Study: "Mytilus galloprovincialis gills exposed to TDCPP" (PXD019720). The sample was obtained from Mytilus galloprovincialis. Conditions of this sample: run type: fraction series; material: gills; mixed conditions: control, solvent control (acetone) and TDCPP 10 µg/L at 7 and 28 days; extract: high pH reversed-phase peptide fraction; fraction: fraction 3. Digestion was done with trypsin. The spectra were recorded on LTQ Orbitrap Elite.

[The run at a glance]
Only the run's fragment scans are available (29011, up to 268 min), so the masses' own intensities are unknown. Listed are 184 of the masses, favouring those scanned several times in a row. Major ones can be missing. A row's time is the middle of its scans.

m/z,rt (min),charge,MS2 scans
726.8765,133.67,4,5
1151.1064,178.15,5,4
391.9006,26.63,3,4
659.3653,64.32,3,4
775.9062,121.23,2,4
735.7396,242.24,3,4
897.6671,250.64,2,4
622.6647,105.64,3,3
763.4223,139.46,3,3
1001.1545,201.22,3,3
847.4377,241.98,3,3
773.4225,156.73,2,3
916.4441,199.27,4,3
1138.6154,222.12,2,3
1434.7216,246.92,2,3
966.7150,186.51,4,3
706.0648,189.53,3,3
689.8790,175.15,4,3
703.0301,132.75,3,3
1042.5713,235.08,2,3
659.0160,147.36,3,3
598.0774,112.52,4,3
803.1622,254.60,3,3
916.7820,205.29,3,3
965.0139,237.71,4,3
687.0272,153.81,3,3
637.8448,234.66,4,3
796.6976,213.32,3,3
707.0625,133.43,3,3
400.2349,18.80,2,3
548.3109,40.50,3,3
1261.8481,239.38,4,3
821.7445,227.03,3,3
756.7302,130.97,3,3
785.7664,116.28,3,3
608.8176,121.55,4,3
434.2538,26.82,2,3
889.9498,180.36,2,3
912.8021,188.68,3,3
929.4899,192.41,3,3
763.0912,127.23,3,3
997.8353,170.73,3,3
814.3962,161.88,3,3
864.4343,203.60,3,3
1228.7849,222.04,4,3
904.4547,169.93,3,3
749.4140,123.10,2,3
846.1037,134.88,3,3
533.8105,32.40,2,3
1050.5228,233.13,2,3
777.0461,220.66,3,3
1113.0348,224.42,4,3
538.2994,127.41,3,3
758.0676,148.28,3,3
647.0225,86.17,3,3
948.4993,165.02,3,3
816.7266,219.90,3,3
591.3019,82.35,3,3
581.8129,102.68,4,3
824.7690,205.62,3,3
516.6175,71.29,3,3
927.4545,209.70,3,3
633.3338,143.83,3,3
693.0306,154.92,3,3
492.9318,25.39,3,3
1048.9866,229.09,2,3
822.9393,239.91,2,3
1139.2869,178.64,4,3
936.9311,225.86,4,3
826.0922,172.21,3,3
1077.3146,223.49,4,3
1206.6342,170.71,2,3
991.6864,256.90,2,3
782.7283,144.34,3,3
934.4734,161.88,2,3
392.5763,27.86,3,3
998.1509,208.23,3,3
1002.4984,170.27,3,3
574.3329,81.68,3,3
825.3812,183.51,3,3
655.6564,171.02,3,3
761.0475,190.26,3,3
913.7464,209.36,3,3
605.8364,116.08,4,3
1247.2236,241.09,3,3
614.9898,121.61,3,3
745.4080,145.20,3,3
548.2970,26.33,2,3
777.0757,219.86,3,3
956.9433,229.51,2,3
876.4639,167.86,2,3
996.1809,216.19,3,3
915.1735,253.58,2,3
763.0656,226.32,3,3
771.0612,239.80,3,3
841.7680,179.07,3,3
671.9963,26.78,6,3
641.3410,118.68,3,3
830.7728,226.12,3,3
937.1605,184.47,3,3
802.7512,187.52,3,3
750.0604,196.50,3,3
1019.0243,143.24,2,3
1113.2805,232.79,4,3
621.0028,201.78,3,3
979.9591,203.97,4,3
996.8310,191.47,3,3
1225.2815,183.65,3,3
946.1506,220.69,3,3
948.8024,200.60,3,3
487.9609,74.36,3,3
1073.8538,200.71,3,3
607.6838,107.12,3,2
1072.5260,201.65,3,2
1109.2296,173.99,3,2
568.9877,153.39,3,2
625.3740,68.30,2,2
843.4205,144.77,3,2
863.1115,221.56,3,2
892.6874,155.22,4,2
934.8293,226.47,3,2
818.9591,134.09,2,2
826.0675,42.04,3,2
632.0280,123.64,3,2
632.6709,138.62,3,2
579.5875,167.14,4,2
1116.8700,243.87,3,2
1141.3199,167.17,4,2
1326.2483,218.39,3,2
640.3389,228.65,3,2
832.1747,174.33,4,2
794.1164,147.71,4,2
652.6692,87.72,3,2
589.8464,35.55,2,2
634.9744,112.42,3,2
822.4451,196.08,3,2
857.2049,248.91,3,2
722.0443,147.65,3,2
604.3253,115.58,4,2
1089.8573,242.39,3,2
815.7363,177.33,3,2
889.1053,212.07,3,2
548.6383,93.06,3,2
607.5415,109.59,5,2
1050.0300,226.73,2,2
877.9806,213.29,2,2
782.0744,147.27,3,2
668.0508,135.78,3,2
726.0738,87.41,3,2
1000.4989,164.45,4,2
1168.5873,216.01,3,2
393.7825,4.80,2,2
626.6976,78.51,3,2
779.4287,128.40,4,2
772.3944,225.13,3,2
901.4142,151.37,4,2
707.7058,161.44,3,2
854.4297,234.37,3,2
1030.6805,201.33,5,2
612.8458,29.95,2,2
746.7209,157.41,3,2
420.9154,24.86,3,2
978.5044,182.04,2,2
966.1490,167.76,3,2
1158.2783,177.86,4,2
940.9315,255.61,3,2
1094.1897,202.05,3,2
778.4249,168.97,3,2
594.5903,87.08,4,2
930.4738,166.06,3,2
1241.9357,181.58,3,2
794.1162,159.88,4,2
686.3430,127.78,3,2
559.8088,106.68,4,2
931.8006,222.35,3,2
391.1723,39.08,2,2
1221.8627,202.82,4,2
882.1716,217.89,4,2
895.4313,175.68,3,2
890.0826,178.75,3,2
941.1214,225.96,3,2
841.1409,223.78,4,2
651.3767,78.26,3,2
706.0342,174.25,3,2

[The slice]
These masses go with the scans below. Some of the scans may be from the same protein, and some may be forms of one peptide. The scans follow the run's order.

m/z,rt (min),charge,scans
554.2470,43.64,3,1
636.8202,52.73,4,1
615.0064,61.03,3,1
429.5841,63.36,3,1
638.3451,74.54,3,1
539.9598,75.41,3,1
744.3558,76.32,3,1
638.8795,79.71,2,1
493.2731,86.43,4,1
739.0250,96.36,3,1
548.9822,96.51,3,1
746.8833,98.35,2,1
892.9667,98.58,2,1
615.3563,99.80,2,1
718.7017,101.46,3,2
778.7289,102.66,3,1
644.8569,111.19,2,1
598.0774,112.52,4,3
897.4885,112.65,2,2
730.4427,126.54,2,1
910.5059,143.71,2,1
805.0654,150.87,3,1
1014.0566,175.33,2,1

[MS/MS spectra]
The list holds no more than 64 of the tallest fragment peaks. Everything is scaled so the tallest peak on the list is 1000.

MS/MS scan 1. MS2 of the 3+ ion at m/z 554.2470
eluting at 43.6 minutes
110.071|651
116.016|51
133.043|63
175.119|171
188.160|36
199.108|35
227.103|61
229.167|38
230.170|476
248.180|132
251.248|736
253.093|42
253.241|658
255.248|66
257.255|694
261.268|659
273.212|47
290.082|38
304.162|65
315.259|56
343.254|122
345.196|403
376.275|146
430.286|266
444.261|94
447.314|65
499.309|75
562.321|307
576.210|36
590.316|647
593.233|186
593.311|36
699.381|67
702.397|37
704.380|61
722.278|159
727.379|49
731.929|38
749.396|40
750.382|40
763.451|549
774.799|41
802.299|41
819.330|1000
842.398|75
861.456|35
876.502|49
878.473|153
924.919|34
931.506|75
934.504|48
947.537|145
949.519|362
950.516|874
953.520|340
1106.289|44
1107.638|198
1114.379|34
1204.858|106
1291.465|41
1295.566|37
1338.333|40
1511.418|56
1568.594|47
Explained peaks: imm. H 110.071 | imm. C(cam) 133.043 | y1 175.119 | cleaved tag 230.170 | y2 304.162 | a1 315.259 | b1 343.254 | b2 430.286 | a3 562.321 | y4-NH3 576.210 | b3 590.316 | y4 593.233 | a4 699.381 | y5 722.278 | b4 727.379 | y6-NH3 802.299 | y6 819.330 | b5 842.398
Top candidate: [TMT6plex]-LSC[Carbamidomethyl]HDPEC[Carbamidomethyl]EER
How sure: very high
Alternatives: none

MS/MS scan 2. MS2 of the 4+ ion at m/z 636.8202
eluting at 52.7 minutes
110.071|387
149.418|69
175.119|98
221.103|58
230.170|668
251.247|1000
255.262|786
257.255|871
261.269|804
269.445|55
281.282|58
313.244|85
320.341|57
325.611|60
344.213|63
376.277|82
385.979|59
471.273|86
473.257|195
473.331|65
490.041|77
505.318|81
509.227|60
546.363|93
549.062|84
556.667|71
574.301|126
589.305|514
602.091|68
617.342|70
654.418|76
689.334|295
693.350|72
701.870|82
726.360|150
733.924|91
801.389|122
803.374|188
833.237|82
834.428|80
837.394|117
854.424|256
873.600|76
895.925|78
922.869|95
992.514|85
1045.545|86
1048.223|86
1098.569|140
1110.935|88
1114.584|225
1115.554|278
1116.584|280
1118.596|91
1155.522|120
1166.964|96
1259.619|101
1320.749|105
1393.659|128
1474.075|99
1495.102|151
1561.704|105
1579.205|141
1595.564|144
Explained peaks: imm. H 110.071 | y1 175.119 | cleaved tag 230.170 | b1 344.213 | b2 473.257 | b3 574.301 | y5 589.305 | b4 689.334 | y6 726.360 | b5 803.374 | y7-NH3 837.394 | y7 854.424 | y9 1155.522
Top candidate: [TMT6plex]-NETDNQTK[TMT6plex]WDQHSNNVR
How sure: very high
Alternatives: none

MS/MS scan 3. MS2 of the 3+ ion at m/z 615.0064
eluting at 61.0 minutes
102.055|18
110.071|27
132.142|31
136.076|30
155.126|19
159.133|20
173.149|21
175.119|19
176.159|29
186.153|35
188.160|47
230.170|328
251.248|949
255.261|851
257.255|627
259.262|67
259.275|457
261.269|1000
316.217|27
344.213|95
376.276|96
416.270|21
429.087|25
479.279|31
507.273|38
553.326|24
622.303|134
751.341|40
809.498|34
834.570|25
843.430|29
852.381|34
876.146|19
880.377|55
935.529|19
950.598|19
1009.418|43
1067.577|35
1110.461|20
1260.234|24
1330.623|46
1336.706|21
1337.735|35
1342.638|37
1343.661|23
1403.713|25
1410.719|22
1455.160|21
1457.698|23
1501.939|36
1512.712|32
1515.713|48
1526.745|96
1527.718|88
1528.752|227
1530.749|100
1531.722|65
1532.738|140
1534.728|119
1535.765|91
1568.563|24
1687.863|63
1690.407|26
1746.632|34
Explained peaks: imm. E 102.055 | imm. Y 136.076 | cleaved tag 230.170 | a1 316.217 | b1 344.213 | y1 376.276 | a2 479.279 | b2 507.273 | b3 622.303 | b4 751.341 | y3 834.570 | b5 880.377 | b6 1009.418 | b7 1110.461 | y7 1336.706
Top candidate: [TMT6plex]-NYDEEETK[TMT6plex]K[TMT6plex]
How sure: high
Alternatives: none

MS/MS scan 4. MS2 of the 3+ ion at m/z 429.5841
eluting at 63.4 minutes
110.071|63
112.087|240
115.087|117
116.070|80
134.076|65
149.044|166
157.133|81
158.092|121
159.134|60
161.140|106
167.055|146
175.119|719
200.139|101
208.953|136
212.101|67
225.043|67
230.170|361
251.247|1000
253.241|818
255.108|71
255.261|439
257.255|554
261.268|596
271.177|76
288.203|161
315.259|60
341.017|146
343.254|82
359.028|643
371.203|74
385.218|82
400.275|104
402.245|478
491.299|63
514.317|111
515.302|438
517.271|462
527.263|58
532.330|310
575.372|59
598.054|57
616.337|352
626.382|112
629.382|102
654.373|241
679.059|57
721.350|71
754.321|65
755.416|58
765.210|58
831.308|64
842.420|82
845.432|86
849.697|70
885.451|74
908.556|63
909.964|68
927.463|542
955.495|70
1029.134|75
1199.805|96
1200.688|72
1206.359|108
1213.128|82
Explained peaks: imm. R-NH3 112.087 | y1-NH3 158.092 | y1 175.119 | cleaved tag 230.170 | y2-NH3 271.177 | y2 288.203 | a1 315.259 | b1 343.254 | DRV internal 371.203 | y3-NH3 385.218 | b2 400.275 | y3 402.245 | b3 515.302 | y4 517.271 | y5 616.337 | b4-NH3 654.373 | y6-NH3 755.416 | y8-NH3 927.463
Top candidate: [TMT6plex]-LGDRVDNIR
How sure: very high
Alternatives: none

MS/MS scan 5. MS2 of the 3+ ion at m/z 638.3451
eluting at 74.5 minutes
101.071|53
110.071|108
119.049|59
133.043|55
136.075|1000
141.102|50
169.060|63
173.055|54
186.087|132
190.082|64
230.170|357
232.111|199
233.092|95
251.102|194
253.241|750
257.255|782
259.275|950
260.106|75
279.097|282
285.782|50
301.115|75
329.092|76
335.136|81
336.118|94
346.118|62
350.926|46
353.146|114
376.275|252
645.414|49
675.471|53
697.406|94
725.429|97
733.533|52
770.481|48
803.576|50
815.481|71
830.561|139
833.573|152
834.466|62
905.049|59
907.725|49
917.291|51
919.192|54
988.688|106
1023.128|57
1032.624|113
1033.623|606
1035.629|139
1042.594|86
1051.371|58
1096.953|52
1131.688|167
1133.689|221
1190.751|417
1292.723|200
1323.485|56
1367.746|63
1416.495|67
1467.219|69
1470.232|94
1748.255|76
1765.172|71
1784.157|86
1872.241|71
Explained peaks: imm. Q 101.071 | imm. C(cam) 133.043 | imm. Y 136.075 | cleaved tag 230.170 | a2 251.102 | b2 279.097 | DGQ internal 301.115 | b3 336.118 | GQC[Carbamidomethyl] internal 346.118 | y1 376.275 | y8^2+ 645.414 | y9^2+ 725.429 | y2 733.533 | y5 988.688 | y7 1190.751
Top candidate: YDGQC[Carbamidomethyl]VSDGVVK[TMT6plex]K[TMT6plex]
How sure: very high
Alternatives: none

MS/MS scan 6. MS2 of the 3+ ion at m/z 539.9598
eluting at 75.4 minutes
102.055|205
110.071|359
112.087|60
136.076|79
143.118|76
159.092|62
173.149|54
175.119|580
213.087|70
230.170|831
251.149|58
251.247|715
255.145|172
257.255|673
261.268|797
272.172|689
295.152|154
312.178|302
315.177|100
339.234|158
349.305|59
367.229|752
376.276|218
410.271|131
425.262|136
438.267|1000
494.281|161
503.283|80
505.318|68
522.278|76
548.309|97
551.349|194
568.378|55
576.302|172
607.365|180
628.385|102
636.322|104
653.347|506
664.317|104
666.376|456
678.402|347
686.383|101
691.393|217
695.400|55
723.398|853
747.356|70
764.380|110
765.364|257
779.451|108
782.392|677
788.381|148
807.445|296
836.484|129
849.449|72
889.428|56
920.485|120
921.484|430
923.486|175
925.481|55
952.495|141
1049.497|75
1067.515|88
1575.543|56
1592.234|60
Explained peaks: imm. E 102.055 | imm. H 110.071 | imm. R-NH3 112.087 | y1 175.119 | cleaved tag 230.170 | LH internal 251.149 | y2-NH3 295.152 | y2 312.178 | a1 339.234 | b1 367.229 | a2 410.271 | y3 425.262 | b2 438.267 | y4-NH3 522.278 | b3 551.349 | y5-NH3 636.322 | y5 653.347 | b4 666.376 | a5 695.400 | b5 723.398 | y6-H2O 764.380 | y6-NH3 765.364 | y6 782.392 | b6 836.484 | y8 952.495 | y9 1067.515
Top candidate: [TMT6plex]-HALDGLENNLHR
How sure: very high
Alternatives: none

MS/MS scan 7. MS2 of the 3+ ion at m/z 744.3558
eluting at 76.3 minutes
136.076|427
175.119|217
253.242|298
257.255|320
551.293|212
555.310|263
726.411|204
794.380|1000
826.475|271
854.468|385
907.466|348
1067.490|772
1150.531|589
Explained peaks: imm. Y 136.076 | y1 175.119 | y4 551.293 | b3-NH3 555.310 | b5 726.411 | y6 794.380 | a6 826.475 | b6 854.468 | y7 907.466 | y8 1067.490 | y9-CH4SO 1150.531
Top candidate: [TMT6plex]-RGEPGQYM[Oxidation]C[Carbamidomethyl]INENVYR
How sure: high
Alternatives: none

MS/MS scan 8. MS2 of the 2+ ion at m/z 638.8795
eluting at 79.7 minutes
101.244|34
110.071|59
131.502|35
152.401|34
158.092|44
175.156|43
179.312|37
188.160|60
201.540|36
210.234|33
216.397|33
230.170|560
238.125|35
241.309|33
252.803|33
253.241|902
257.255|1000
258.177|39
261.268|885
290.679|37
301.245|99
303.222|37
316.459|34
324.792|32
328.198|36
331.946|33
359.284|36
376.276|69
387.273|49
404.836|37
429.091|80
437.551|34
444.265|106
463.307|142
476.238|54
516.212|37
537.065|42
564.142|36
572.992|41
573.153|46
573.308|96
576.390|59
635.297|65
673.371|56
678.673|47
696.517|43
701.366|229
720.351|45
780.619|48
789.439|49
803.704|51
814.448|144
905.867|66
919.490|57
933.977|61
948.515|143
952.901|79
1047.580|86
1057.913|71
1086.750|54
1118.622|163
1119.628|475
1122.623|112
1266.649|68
Explained peaks: cleaved tag 230.170 | a1 301.245 | y1 376.276 | b2 444.265 | y2 463.307 | b3 573.308 | y3 576.390 | a4 673.371 | b4 701.366 | b5 814.448 | y6 948.515
Top candidate: [TMT6plex]-VDEQISK[TMT6plex]
How sure: moderate
Alternatives: none

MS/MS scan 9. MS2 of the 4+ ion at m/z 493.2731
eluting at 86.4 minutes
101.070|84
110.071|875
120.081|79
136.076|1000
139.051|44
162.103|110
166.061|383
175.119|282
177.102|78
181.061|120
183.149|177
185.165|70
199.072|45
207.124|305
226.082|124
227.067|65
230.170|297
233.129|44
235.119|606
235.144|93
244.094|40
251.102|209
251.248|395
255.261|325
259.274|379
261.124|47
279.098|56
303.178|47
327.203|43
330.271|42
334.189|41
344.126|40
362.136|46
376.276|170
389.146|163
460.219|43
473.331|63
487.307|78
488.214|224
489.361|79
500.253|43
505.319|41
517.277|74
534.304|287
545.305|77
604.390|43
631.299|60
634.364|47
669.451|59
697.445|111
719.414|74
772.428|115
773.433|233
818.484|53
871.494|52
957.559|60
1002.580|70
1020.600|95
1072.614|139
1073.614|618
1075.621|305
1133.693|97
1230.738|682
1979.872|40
Explained peaks: a1 101.070 | imm. H 110.071 | imm. Y 136.076 | y1 175.119 | b2-H2O 226.082 | b2-NH3 227.067 | cleaved tag 230.170 | b2 244.094 | VPH internal 334.189 | b3-H2O 389.146 | b4-H2O 488.214 | y4-NH3 517.277 | y4 534.304 | PIEK[TMT6plex] internal 697.445 | PIEK[TMT6plex]PY internal 957.559 | y6-H2O 1002.580 | y6 1020.600 | y7 1133.693 | y8 1230.738
Top candidate: QDYVPHPIEK[TMT6plex]PYVR
How sure: high
Alternatives: none

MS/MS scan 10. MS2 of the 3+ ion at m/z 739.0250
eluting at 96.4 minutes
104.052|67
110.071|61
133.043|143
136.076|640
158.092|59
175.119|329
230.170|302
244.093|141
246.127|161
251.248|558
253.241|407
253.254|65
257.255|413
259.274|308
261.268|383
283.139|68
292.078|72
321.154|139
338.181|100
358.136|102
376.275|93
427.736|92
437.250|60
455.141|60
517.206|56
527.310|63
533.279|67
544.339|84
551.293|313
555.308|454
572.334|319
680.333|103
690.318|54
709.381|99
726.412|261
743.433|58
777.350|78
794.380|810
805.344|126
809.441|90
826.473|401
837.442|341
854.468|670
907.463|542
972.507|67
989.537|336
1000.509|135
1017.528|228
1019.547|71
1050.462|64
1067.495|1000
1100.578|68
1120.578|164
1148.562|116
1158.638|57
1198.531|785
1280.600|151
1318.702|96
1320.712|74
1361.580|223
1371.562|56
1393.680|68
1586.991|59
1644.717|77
Relative to scan 7, the neutral mass is about 15.99 Da lighter. Shared peaks include scan 7's b5, b6, y1, y4, y6, y7 and y8.
Explained peaks: imm. M 104.052 | imm. C(cam) 133.043 | imm. Y 136.076 | y1-NH3 158.092 | y1 175.119 | cleaved tag 230.170 | NE internal 244.093 | PGQ internal 283.139 | MC[Carbamidomethyl] internal 292.078 | y2-NH3 321.154 | y2 338.181 | NEN internal 358.136 | b6^2+ 427.736 | y3 437.250 | YMC[Carbamidomethyl] internal 455.141 | C[Carbamidomethyl]INE internal 517.206 | y4-H2O 533.279 | a3 544.339 | y4 551.293 | b3-NH3 555.308 | b3 572.334 | y5 680.333 | b5-NH3 709.381 | b5 726.412 | y6-NH3 777.350 | y6 794.380 | a6 826.473 | b6-NH3 837.442 | b6 854.468 | y7 907.463 | a7 989.537 | b7-NH3 1000.509 | b7 1017.528 | y8-NH3 1050.462 | y8 1067.495 | a8 1120.578 | b8 1148.562 | y9 1198.531
Top candidate: [TMT6plex]-RGEPGQYMC[Carbamidomethyl]INENVYR
How sure: very high
Alternatives: none

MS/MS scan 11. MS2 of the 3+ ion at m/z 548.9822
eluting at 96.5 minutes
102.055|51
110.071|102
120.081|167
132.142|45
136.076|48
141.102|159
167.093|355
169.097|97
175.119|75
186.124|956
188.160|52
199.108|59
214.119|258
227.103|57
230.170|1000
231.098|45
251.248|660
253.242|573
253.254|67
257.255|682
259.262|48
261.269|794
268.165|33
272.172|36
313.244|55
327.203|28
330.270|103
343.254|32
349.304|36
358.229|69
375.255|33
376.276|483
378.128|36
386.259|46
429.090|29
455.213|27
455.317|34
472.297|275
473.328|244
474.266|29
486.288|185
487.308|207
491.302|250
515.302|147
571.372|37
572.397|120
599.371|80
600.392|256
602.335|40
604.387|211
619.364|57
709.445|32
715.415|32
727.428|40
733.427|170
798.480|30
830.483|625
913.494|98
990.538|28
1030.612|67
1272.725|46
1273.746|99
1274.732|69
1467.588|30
Explained peaks: cleaved tag 230.170 | b1 358.229 | y1 376.276 | b2 486.288 | y2 491.302 | a3 571.372 | b3 599.371 | y3-NH3 602.335 | y3 619.364 | y4-NH3 715.415 | b4 727.428 | b6 913.494
Top candidate: [TMT6plex]-QQIQADLQDK[TMT6plex]
How sure: high
Alternatives: none

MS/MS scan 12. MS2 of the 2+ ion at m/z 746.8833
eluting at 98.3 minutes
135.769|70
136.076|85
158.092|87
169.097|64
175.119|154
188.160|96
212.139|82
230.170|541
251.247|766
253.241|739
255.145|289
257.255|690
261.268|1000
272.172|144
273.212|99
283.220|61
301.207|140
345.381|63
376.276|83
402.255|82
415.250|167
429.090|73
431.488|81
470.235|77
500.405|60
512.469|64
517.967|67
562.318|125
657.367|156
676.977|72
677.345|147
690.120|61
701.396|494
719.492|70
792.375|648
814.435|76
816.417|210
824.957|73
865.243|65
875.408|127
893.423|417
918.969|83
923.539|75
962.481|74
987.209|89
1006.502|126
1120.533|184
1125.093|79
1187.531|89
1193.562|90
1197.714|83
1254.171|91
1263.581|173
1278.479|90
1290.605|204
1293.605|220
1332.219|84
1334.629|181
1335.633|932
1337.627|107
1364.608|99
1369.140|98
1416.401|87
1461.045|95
Explained peaks: y1-NH3 158.092 | y1 175.119 | cleaved tag 230.170 | y2-NH3 255.145 | y2 272.172 | a1 273.212 | b1 301.207 | b2 415.250 | y4-NH3 470.235 | b3 562.318 | b4 677.345 | y6 701.396 | b5 792.375 | y7 816.417 | b6-H2O 875.408 | b6 893.423 | b7 1006.502
Top candidate: [TMT6plex]-ANFDDTLNTPR
How sure: very high
Alternatives: none

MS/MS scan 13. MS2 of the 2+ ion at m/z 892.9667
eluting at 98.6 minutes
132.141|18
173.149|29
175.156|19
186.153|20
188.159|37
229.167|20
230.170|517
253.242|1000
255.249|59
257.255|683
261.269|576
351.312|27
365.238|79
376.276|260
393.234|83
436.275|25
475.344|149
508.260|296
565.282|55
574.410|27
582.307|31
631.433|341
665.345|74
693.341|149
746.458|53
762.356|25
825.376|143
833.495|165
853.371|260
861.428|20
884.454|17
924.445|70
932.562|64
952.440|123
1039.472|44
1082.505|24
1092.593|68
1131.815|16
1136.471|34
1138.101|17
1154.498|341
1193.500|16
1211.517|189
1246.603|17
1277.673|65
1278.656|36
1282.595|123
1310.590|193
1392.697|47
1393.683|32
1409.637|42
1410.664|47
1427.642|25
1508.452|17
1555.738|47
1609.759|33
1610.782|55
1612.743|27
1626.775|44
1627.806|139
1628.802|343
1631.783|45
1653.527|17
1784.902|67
Explained peaks: cleaved tag 230.170 | a1 365.238 | y1 376.276 | b1 393.234 | y2 475.344 | b2 508.260 | b3 565.282 | y3 574.410 | y4 631.433 | a4 665.345 | b4 693.341 | y5 746.458 | a5 825.376 | y6 833.495 | b5 853.371 | p-NH3^2+ 884.454 | a6 924.445 | y7 932.562 | b6 952.440 | b7 1039.472 | y8 1092.593 | b8 1154.498 | b9-H2O 1193.500 | b9 1211.517 | y10 1277.673 | a10 1282.595 | b10 1310.590 | y11 1392.697
Top candidate: [TMT6plex]-YDGQC[Carbamidomethyl]VSDGVVK[TMT6plex]
How sure: very high
Alternatives: none

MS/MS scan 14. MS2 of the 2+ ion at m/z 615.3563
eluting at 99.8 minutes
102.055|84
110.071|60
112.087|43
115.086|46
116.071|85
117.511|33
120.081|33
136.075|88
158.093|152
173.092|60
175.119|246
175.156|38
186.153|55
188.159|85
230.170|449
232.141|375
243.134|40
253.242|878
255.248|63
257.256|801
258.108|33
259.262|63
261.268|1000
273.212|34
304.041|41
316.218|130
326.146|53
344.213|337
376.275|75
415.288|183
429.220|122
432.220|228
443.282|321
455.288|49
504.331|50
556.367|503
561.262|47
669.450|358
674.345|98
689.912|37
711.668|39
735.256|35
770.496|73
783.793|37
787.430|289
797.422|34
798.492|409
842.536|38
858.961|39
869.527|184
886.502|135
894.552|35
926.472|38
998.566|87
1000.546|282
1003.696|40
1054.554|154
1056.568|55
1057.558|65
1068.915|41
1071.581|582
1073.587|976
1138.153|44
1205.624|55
Explained peaks: imm. E 102.055 | imm. R-NH3 112.087 | y1-NH3 158.093 | y1 175.119 | cleaved tag 230.170 | y2 232.141 | AEG internal 258.108 | a1 316.218 | b1 344.213 | a2 415.288 | y4 432.220 | b2 443.282 | VLLE internal 455.288 | b3 556.367 | y5 561.262 | b4 669.450 | y6 674.345 | a5 770.496 | y7 787.430 | b5 798.492 | b6 869.527 | y8 886.502 | b7 998.566
Top candidate: [TMT6plex]-NVLLEAEGR
How sure: very high
Alternatives: none

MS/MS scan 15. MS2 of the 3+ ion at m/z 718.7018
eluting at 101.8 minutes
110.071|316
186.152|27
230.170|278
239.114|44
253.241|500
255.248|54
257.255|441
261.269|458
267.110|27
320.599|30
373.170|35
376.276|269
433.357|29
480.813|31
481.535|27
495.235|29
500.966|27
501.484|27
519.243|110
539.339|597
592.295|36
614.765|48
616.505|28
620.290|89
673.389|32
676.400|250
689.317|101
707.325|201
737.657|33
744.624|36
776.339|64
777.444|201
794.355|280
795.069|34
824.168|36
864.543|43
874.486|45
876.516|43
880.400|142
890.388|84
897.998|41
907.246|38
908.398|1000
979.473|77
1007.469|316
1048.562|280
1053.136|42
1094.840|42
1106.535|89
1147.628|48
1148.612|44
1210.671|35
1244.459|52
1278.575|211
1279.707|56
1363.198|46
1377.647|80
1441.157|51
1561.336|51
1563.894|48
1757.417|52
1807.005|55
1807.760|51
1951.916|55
Explained peaks: imm. H 110.071 | cleaved tag 230.170 | TH internal 239.114 | GDVT internal 373.170 | y1 376.276 | b2 519.243 | y2 539.339 | a3 592.295 | b3 620.290 | y3 676.400 | b4-H2O 689.317 | b4 707.325 | b5-H2O 776.339 | y4 777.444 | b5 794.355 | y5 876.516 | a6 880.400 | b6-H2O 890.388 | b6 908.398 | a7 979.473 | b7 1007.469 | y7 1048.562 | b8 1106.535 | y8 1147.628 | b10 1278.575 | b11 1377.647
Top candidate: [TMT6plex]-C[Carbamidomethyl]ETSSNVVGDVTHYK[TMT6plex]
How sure: very high
Alternatives: none

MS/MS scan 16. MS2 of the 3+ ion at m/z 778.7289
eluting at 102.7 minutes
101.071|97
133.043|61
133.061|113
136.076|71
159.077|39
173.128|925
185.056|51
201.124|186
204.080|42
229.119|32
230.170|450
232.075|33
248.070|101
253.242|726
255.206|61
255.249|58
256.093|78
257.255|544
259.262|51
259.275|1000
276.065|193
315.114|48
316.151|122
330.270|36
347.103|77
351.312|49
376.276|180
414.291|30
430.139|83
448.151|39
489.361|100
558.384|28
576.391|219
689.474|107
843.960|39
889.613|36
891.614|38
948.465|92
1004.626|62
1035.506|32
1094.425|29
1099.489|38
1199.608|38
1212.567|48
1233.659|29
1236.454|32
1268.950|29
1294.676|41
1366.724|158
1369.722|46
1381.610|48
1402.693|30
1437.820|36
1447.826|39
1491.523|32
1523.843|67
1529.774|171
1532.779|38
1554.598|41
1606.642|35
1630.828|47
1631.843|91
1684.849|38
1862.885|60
Explained peaks: imm. C(cam) 133.043 | imm. Y 136.076 | a2 173.128 | b2 201.124 | cleaved tag 230.170 | b3 316.151 | DC[Carbamidomethyl]A internal 347.103 | y1 376.276 | DC[Carbamidomethyl]AT internal 448.151 | y2 489.361 | y3-H2O 558.384 | y3 576.391 | y4 689.474 | y10^2+ 843.960 | y9 1523.843
Top candidate: TVDC[Carbamidomethyl]ATYSC[Carbamidomethyl]DDK[TMT6plex]LSIK[TMT6plex]
How sure: very high
Alternatives: none

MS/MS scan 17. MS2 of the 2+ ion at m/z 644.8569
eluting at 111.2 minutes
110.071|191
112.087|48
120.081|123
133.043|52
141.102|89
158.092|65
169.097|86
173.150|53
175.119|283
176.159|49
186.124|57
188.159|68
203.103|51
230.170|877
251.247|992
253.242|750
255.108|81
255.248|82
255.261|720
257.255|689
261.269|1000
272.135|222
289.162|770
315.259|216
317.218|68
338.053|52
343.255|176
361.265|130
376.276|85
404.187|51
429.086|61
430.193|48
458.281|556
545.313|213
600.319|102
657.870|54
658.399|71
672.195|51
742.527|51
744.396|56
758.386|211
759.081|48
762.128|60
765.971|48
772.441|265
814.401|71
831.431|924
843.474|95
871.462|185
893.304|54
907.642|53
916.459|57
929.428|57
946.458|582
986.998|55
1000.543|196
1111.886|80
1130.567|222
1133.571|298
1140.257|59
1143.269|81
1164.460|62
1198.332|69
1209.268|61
Explained peaks: imm. R-NH3 112.087 | y1-NH3 158.092 | y1 175.119 | cleaved tag 230.170 | y2-NH3 272.135 | y2 289.162 | a1 315.259 | b1 343.255 | y3 404.187 | N[Deamidated]SLN internal 430.193 | b2 458.281 | b3 545.313 | b4 658.399 | y6 744.396 | b5 772.441 | y7-NH3 814.401 | y7 831.431 | y8-NH3 929.428 | y8 946.458 | b7 1000.543
Top candidate: [TMT6plex]-IN[Deamidated]SLNLDNR
How sure: very high
Alternatives: none

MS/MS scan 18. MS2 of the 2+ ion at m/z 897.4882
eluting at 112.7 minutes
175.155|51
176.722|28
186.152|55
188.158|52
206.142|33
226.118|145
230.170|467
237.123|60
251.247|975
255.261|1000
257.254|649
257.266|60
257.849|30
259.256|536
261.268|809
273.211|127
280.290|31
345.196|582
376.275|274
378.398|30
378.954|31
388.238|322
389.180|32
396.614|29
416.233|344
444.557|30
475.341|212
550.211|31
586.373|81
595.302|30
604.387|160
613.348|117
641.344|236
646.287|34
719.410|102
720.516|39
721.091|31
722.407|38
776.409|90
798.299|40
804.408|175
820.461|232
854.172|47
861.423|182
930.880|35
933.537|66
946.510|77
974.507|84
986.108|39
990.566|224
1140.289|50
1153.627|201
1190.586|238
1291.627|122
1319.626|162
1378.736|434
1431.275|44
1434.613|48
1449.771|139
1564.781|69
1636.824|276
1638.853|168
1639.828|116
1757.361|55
Explained peaks: cleaved tag 230.170 | b1 345.196 | y1 376.275 | a2 388.238 | PQY internal 389.180 | b2 416.233 | y2 475.341 | y3-H2O 586.373 | y3 604.387 | a4 613.348 | b4 641.344 | y4 719.410 | a5 776.409 | b5 804.408 | y5 820.461 | b6 861.423 | y6 933.537 | b7 974.507 | y7 990.566 | y8 1153.627 | b9 1190.586 | a10 1291.627 | b10 1319.626 | y10 1378.736 | y11 1449.771
Top candidate: [TMT6plex]-DAPQYGLTDEVK[TMT6plex]
How sure: very high
Alternatives: none

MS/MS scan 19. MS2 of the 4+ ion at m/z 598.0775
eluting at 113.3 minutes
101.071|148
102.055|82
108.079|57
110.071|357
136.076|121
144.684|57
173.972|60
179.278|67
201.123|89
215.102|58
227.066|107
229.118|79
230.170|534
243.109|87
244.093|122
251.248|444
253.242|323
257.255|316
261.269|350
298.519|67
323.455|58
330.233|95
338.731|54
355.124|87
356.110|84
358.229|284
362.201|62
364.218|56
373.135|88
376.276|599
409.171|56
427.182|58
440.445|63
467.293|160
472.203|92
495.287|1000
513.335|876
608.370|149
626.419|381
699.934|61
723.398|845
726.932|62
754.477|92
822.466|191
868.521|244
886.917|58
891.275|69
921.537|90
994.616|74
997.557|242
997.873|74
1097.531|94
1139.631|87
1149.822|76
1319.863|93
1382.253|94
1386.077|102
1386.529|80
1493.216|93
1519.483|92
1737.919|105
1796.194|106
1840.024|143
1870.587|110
Explained peaks: imm. Q 101.071 | imm. E 102.055 | imm. H 110.071 | ID-CO internal 201.123 | DV internal 215.102 | ID internal 229.118 | cleaved tag 230.170 | NQ internal 243.109 | QD internal 244.093 | a1 330.233 | QDE-H2O internal 355.124 | b1 358.229 | b4^2+ 362.201 | QDE internal 373.135 | y1 376.276 | a2 467.293 | VQDE internal 472.203 | b2 495.287 | y2 513.335 | b3 608.370 | y3 626.419 | b4 723.398 | y4 754.477 | b5 822.466 | y5 868.521 | b6 921.537 | y6 997.557
Top candidate: [TMT6plex]-QHIDVVQDEVENQLHK[TMT6plex]
How sure: very high
Alternatives: none

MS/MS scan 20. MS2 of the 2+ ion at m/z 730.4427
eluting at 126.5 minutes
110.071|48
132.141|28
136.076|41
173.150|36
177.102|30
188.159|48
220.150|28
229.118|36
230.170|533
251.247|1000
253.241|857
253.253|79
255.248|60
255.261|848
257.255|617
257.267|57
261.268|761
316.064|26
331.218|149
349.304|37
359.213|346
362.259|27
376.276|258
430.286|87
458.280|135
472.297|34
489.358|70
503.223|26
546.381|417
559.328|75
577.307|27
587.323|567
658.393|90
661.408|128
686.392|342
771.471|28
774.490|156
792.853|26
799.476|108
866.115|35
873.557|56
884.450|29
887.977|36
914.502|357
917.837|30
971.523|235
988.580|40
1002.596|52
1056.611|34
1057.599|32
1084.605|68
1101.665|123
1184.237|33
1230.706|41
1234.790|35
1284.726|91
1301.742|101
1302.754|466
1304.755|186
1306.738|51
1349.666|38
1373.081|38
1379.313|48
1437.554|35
Explained peaks: cleaved tag 230.170 | a1 331.218 | b1 359.213 | y1 376.276 | a2 430.286 | b2 458.280 | y2 489.358 | y3 546.381 | a3 559.328 | b3 587.323 | a4 658.393 | y4 661.408 | b4 686.392 | y5 774.490 | b5 799.476 | y6 873.557 | b6 914.502 | b7 971.523 | y7 1002.596 | a8 1056.611 | b8 1084.605 | y8 1101.665
Top candidate: [TMT6plex]-EVEVIDGIK[TMT6plex]
How sure: very high
Alternatives: none

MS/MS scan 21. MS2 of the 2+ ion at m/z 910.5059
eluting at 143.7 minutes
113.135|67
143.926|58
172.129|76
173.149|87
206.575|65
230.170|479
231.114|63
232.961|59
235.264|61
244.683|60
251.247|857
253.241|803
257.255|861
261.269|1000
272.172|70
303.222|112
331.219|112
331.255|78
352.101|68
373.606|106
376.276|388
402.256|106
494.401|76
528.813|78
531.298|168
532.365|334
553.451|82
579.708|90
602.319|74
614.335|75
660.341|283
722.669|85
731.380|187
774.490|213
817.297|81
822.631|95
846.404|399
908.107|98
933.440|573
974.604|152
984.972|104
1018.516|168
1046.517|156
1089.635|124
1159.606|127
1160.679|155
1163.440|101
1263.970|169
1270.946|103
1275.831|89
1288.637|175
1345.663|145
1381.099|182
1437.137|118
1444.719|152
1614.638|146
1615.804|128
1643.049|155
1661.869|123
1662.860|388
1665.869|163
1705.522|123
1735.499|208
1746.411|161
Explained peaks: cleaved tag 230.170 | a1 303.222 | b1 331.219 | y1 376.276 | b2 402.256 | b3 531.298 | y3 532.365 | b4 660.341 | b5 731.380 | y5 774.490 | b6 846.404 | b7 933.440 | y7 974.604 | b8 1046.517 | y8 1089.635 | b9 1159.606 | y9 1160.679 | b10 1288.637 | b11 1345.663 | b12 1444.719
Top candidate: [TMT6plex]-TAEEADSLLEGVK[TMT6plex]
How sure: very high
Alternatives: none

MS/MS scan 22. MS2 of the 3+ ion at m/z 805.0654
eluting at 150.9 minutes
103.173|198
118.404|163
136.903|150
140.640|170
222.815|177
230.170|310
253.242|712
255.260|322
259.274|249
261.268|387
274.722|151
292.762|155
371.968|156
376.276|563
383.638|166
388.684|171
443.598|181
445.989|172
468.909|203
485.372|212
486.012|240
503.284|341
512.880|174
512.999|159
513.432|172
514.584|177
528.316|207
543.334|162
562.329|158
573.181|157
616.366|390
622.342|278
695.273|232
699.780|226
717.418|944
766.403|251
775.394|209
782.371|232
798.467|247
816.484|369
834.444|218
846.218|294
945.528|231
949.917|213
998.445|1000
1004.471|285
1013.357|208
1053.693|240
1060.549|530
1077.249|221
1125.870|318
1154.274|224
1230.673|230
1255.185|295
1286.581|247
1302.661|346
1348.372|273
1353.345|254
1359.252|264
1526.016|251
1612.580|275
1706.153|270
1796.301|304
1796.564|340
Explained peaks: cleaved tag 230.170 | y1 376.276 | b2 503.284 | b3 616.366 | y3 622.342 | b4 717.418 | y4 782.371 | b5-H2O 798.467 | b5 816.484 | b6 945.528 | y6 998.445 | b7 1060.549 | b9 1302.661
Top candidate: [TMT6plex]-C[Carbamidomethyl]LLTVEDQNISEC[Carbamidomethyl]MDK[TMT6plex]
How sure: very high
Alternatives: none

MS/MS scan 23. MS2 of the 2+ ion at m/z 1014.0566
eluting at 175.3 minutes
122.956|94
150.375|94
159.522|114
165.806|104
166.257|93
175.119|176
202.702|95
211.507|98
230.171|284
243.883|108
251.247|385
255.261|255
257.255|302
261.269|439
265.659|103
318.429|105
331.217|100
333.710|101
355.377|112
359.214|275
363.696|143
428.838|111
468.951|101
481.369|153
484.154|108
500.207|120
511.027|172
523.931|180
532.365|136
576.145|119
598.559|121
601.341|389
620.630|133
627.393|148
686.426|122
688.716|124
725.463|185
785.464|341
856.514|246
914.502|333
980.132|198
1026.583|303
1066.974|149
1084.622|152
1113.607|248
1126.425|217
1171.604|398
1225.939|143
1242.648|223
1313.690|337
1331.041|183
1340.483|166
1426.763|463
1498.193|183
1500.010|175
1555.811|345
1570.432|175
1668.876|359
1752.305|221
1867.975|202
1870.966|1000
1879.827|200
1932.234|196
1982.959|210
Explained peaks: y1 175.119 | cleaved tag 230.171 | a1 331.217 | b1 359.214 | b3 601.341 | y7 725.463 | b5 785.464 | y8 856.514 | b6 914.502 | y10 1113.607 | b8 1171.604 | y11 1242.648 | y12 1313.690 | y13 1426.763 | b12 1555.811 | b13 1668.876
Top candidate: [TMT6plex]-EIEIAEQEMPGVIALR
How sure: very high
Alternatives: none

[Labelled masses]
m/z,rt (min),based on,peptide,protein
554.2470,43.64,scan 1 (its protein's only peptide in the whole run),[TMT6plex]-LSC[Carbamidomethyl]HDPEC[Carbamidomethyl]EER,Hypoxia-inducible factor 1-alpha inhibitor (HIF hydroxylase) (A0A8B6HCC6) (rests on one peptide)
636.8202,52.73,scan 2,[TMT6plex]-NETDNQTK[TMT6plex]WDQHSNNVR,Tektin (A0A8B6CY60)
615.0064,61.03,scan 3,[TMT6plex]-NYDEEETK[TMT6plex]K[TMT6plex],Enolase-phosphatase E1 (A0A8B6D901)
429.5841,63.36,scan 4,[TMT6plex]-LGDRVDNIR,Tektin (A0A8B6CY60)
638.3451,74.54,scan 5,YDGQC[Carbamidomethyl]VSDGVVK[TMT6plex]K[TMT6plex],Uncharacterized protein (A0A8B6EA84)
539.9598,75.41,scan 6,[TMT6plex]-HALDGLENNLHR,Tektin (A0A8B6CY60)
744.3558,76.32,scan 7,[TMT6plex]-RGEPGQYM[Oxidation]C[Carbamidomethyl]INENVYR,Uncharacterized protein (A0A8B6EA84)
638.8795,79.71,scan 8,[TMT6plex]-VDEQISK[TMT6plex] (uncertain),"Tetraspanin (A0A8B6HS44), if the peptide is right"
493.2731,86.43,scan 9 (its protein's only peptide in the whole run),QDYVPHPIEK[TMT6plex]PYVR,Uncharacterized protein (A0A8B6H2V7) (rests on one peptide)
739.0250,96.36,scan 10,[TMT6plex]-RGEPGQYMC[Carbamidomethyl]INENVYR,Uncharacterized protein (A0A8B6EA84)
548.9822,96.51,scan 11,[TMT6plex]-QQIQADLQDK[TMT6plex],Tektin (A0A8B6CY60)
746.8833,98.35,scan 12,[TMT6plex]-ANFDDTLNTPR,Protein disulfide-isomerase A6 (A0A8B6BFU8)
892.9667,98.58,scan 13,[TMT6plex]-YDGQC[Carbamidomethyl]VSDGVVK[TMT6plex],Uncharacterized protein (A0A8B6EA84)
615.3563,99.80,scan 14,[TMT6plex]-NVLLEAEGR,RRM domain-containing protein (A0A8B6BZT7)
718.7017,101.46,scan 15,[TMT6plex]-C[Carbamidomethyl]ETSSNVVGDVTHYK[TMT6plex],Uncharacterized protein (A0A8B6EA84)
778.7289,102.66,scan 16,TVDC[Carbamidomethyl]ATYSC[Carbamidomethyl]DDK[TMT6plex]LSIK[TMT6plex],Uncharacterized protein (A0A8B6EA84)
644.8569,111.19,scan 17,[TMT6plex]-IN[Deamidated]SLNLDNR,Tektin (A0A8B6CY60)
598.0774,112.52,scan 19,[TMT6plex]-QHIDVVQDEVENQLHK[TMT6plex],Tektin (A0A8B6CY60)
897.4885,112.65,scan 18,[TMT6plex]-DAPQYGLTDEVK[TMT6plex],Tektin (A0A8B6CY60)
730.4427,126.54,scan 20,[TMT6plex]-EVEVIDGIK[TMT6plex],Tektin (A0A8B6CY60)
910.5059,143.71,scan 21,[TMT6plex]-TAEEADSLLEGVK[TMT6plex],Enolase-phosphatase E1 (A0A8B6D901)
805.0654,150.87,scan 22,[TMT6plex]-C[Carbamidomethyl]LLTVEDQNISEC[Carbamidomethyl]MDK[TMT6plex],Uncharacterized protein (A0A8B6EA84)
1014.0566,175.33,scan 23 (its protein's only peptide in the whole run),[TMT6plex]-EIEIAEQEMPGVIALR,Adenosylhomocysteinase (A0A8B6G4Q1) (rests on one peptide)

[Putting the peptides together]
- Scans 2, 4, 6, 11, 17, 18, 19 and 20: 8 peptides of Tektin (MGAL_10B039022, A0A8B6CY60). These scans cover residues 46-71, 123-147, 169-178, 331-342, 360-371 and 380-388 of its 422 residues.
- Scans 3 and 21: 2 peptides of Enolase-phosphatase E1 (MGAL_10B007810, A0A8B6D901). These scans cover residues 7-19 and 54-62 of its 311 residues.
- Scans 5, 7, 10, 13, 15, 16 and 22: 6 peptides of Uncharacterized protein (MGAL_10B061575, A0A8B6EA84). These scans cover residues 28-43, 48-63, 71-83, 93-107 and 178-193 of its 314 residues.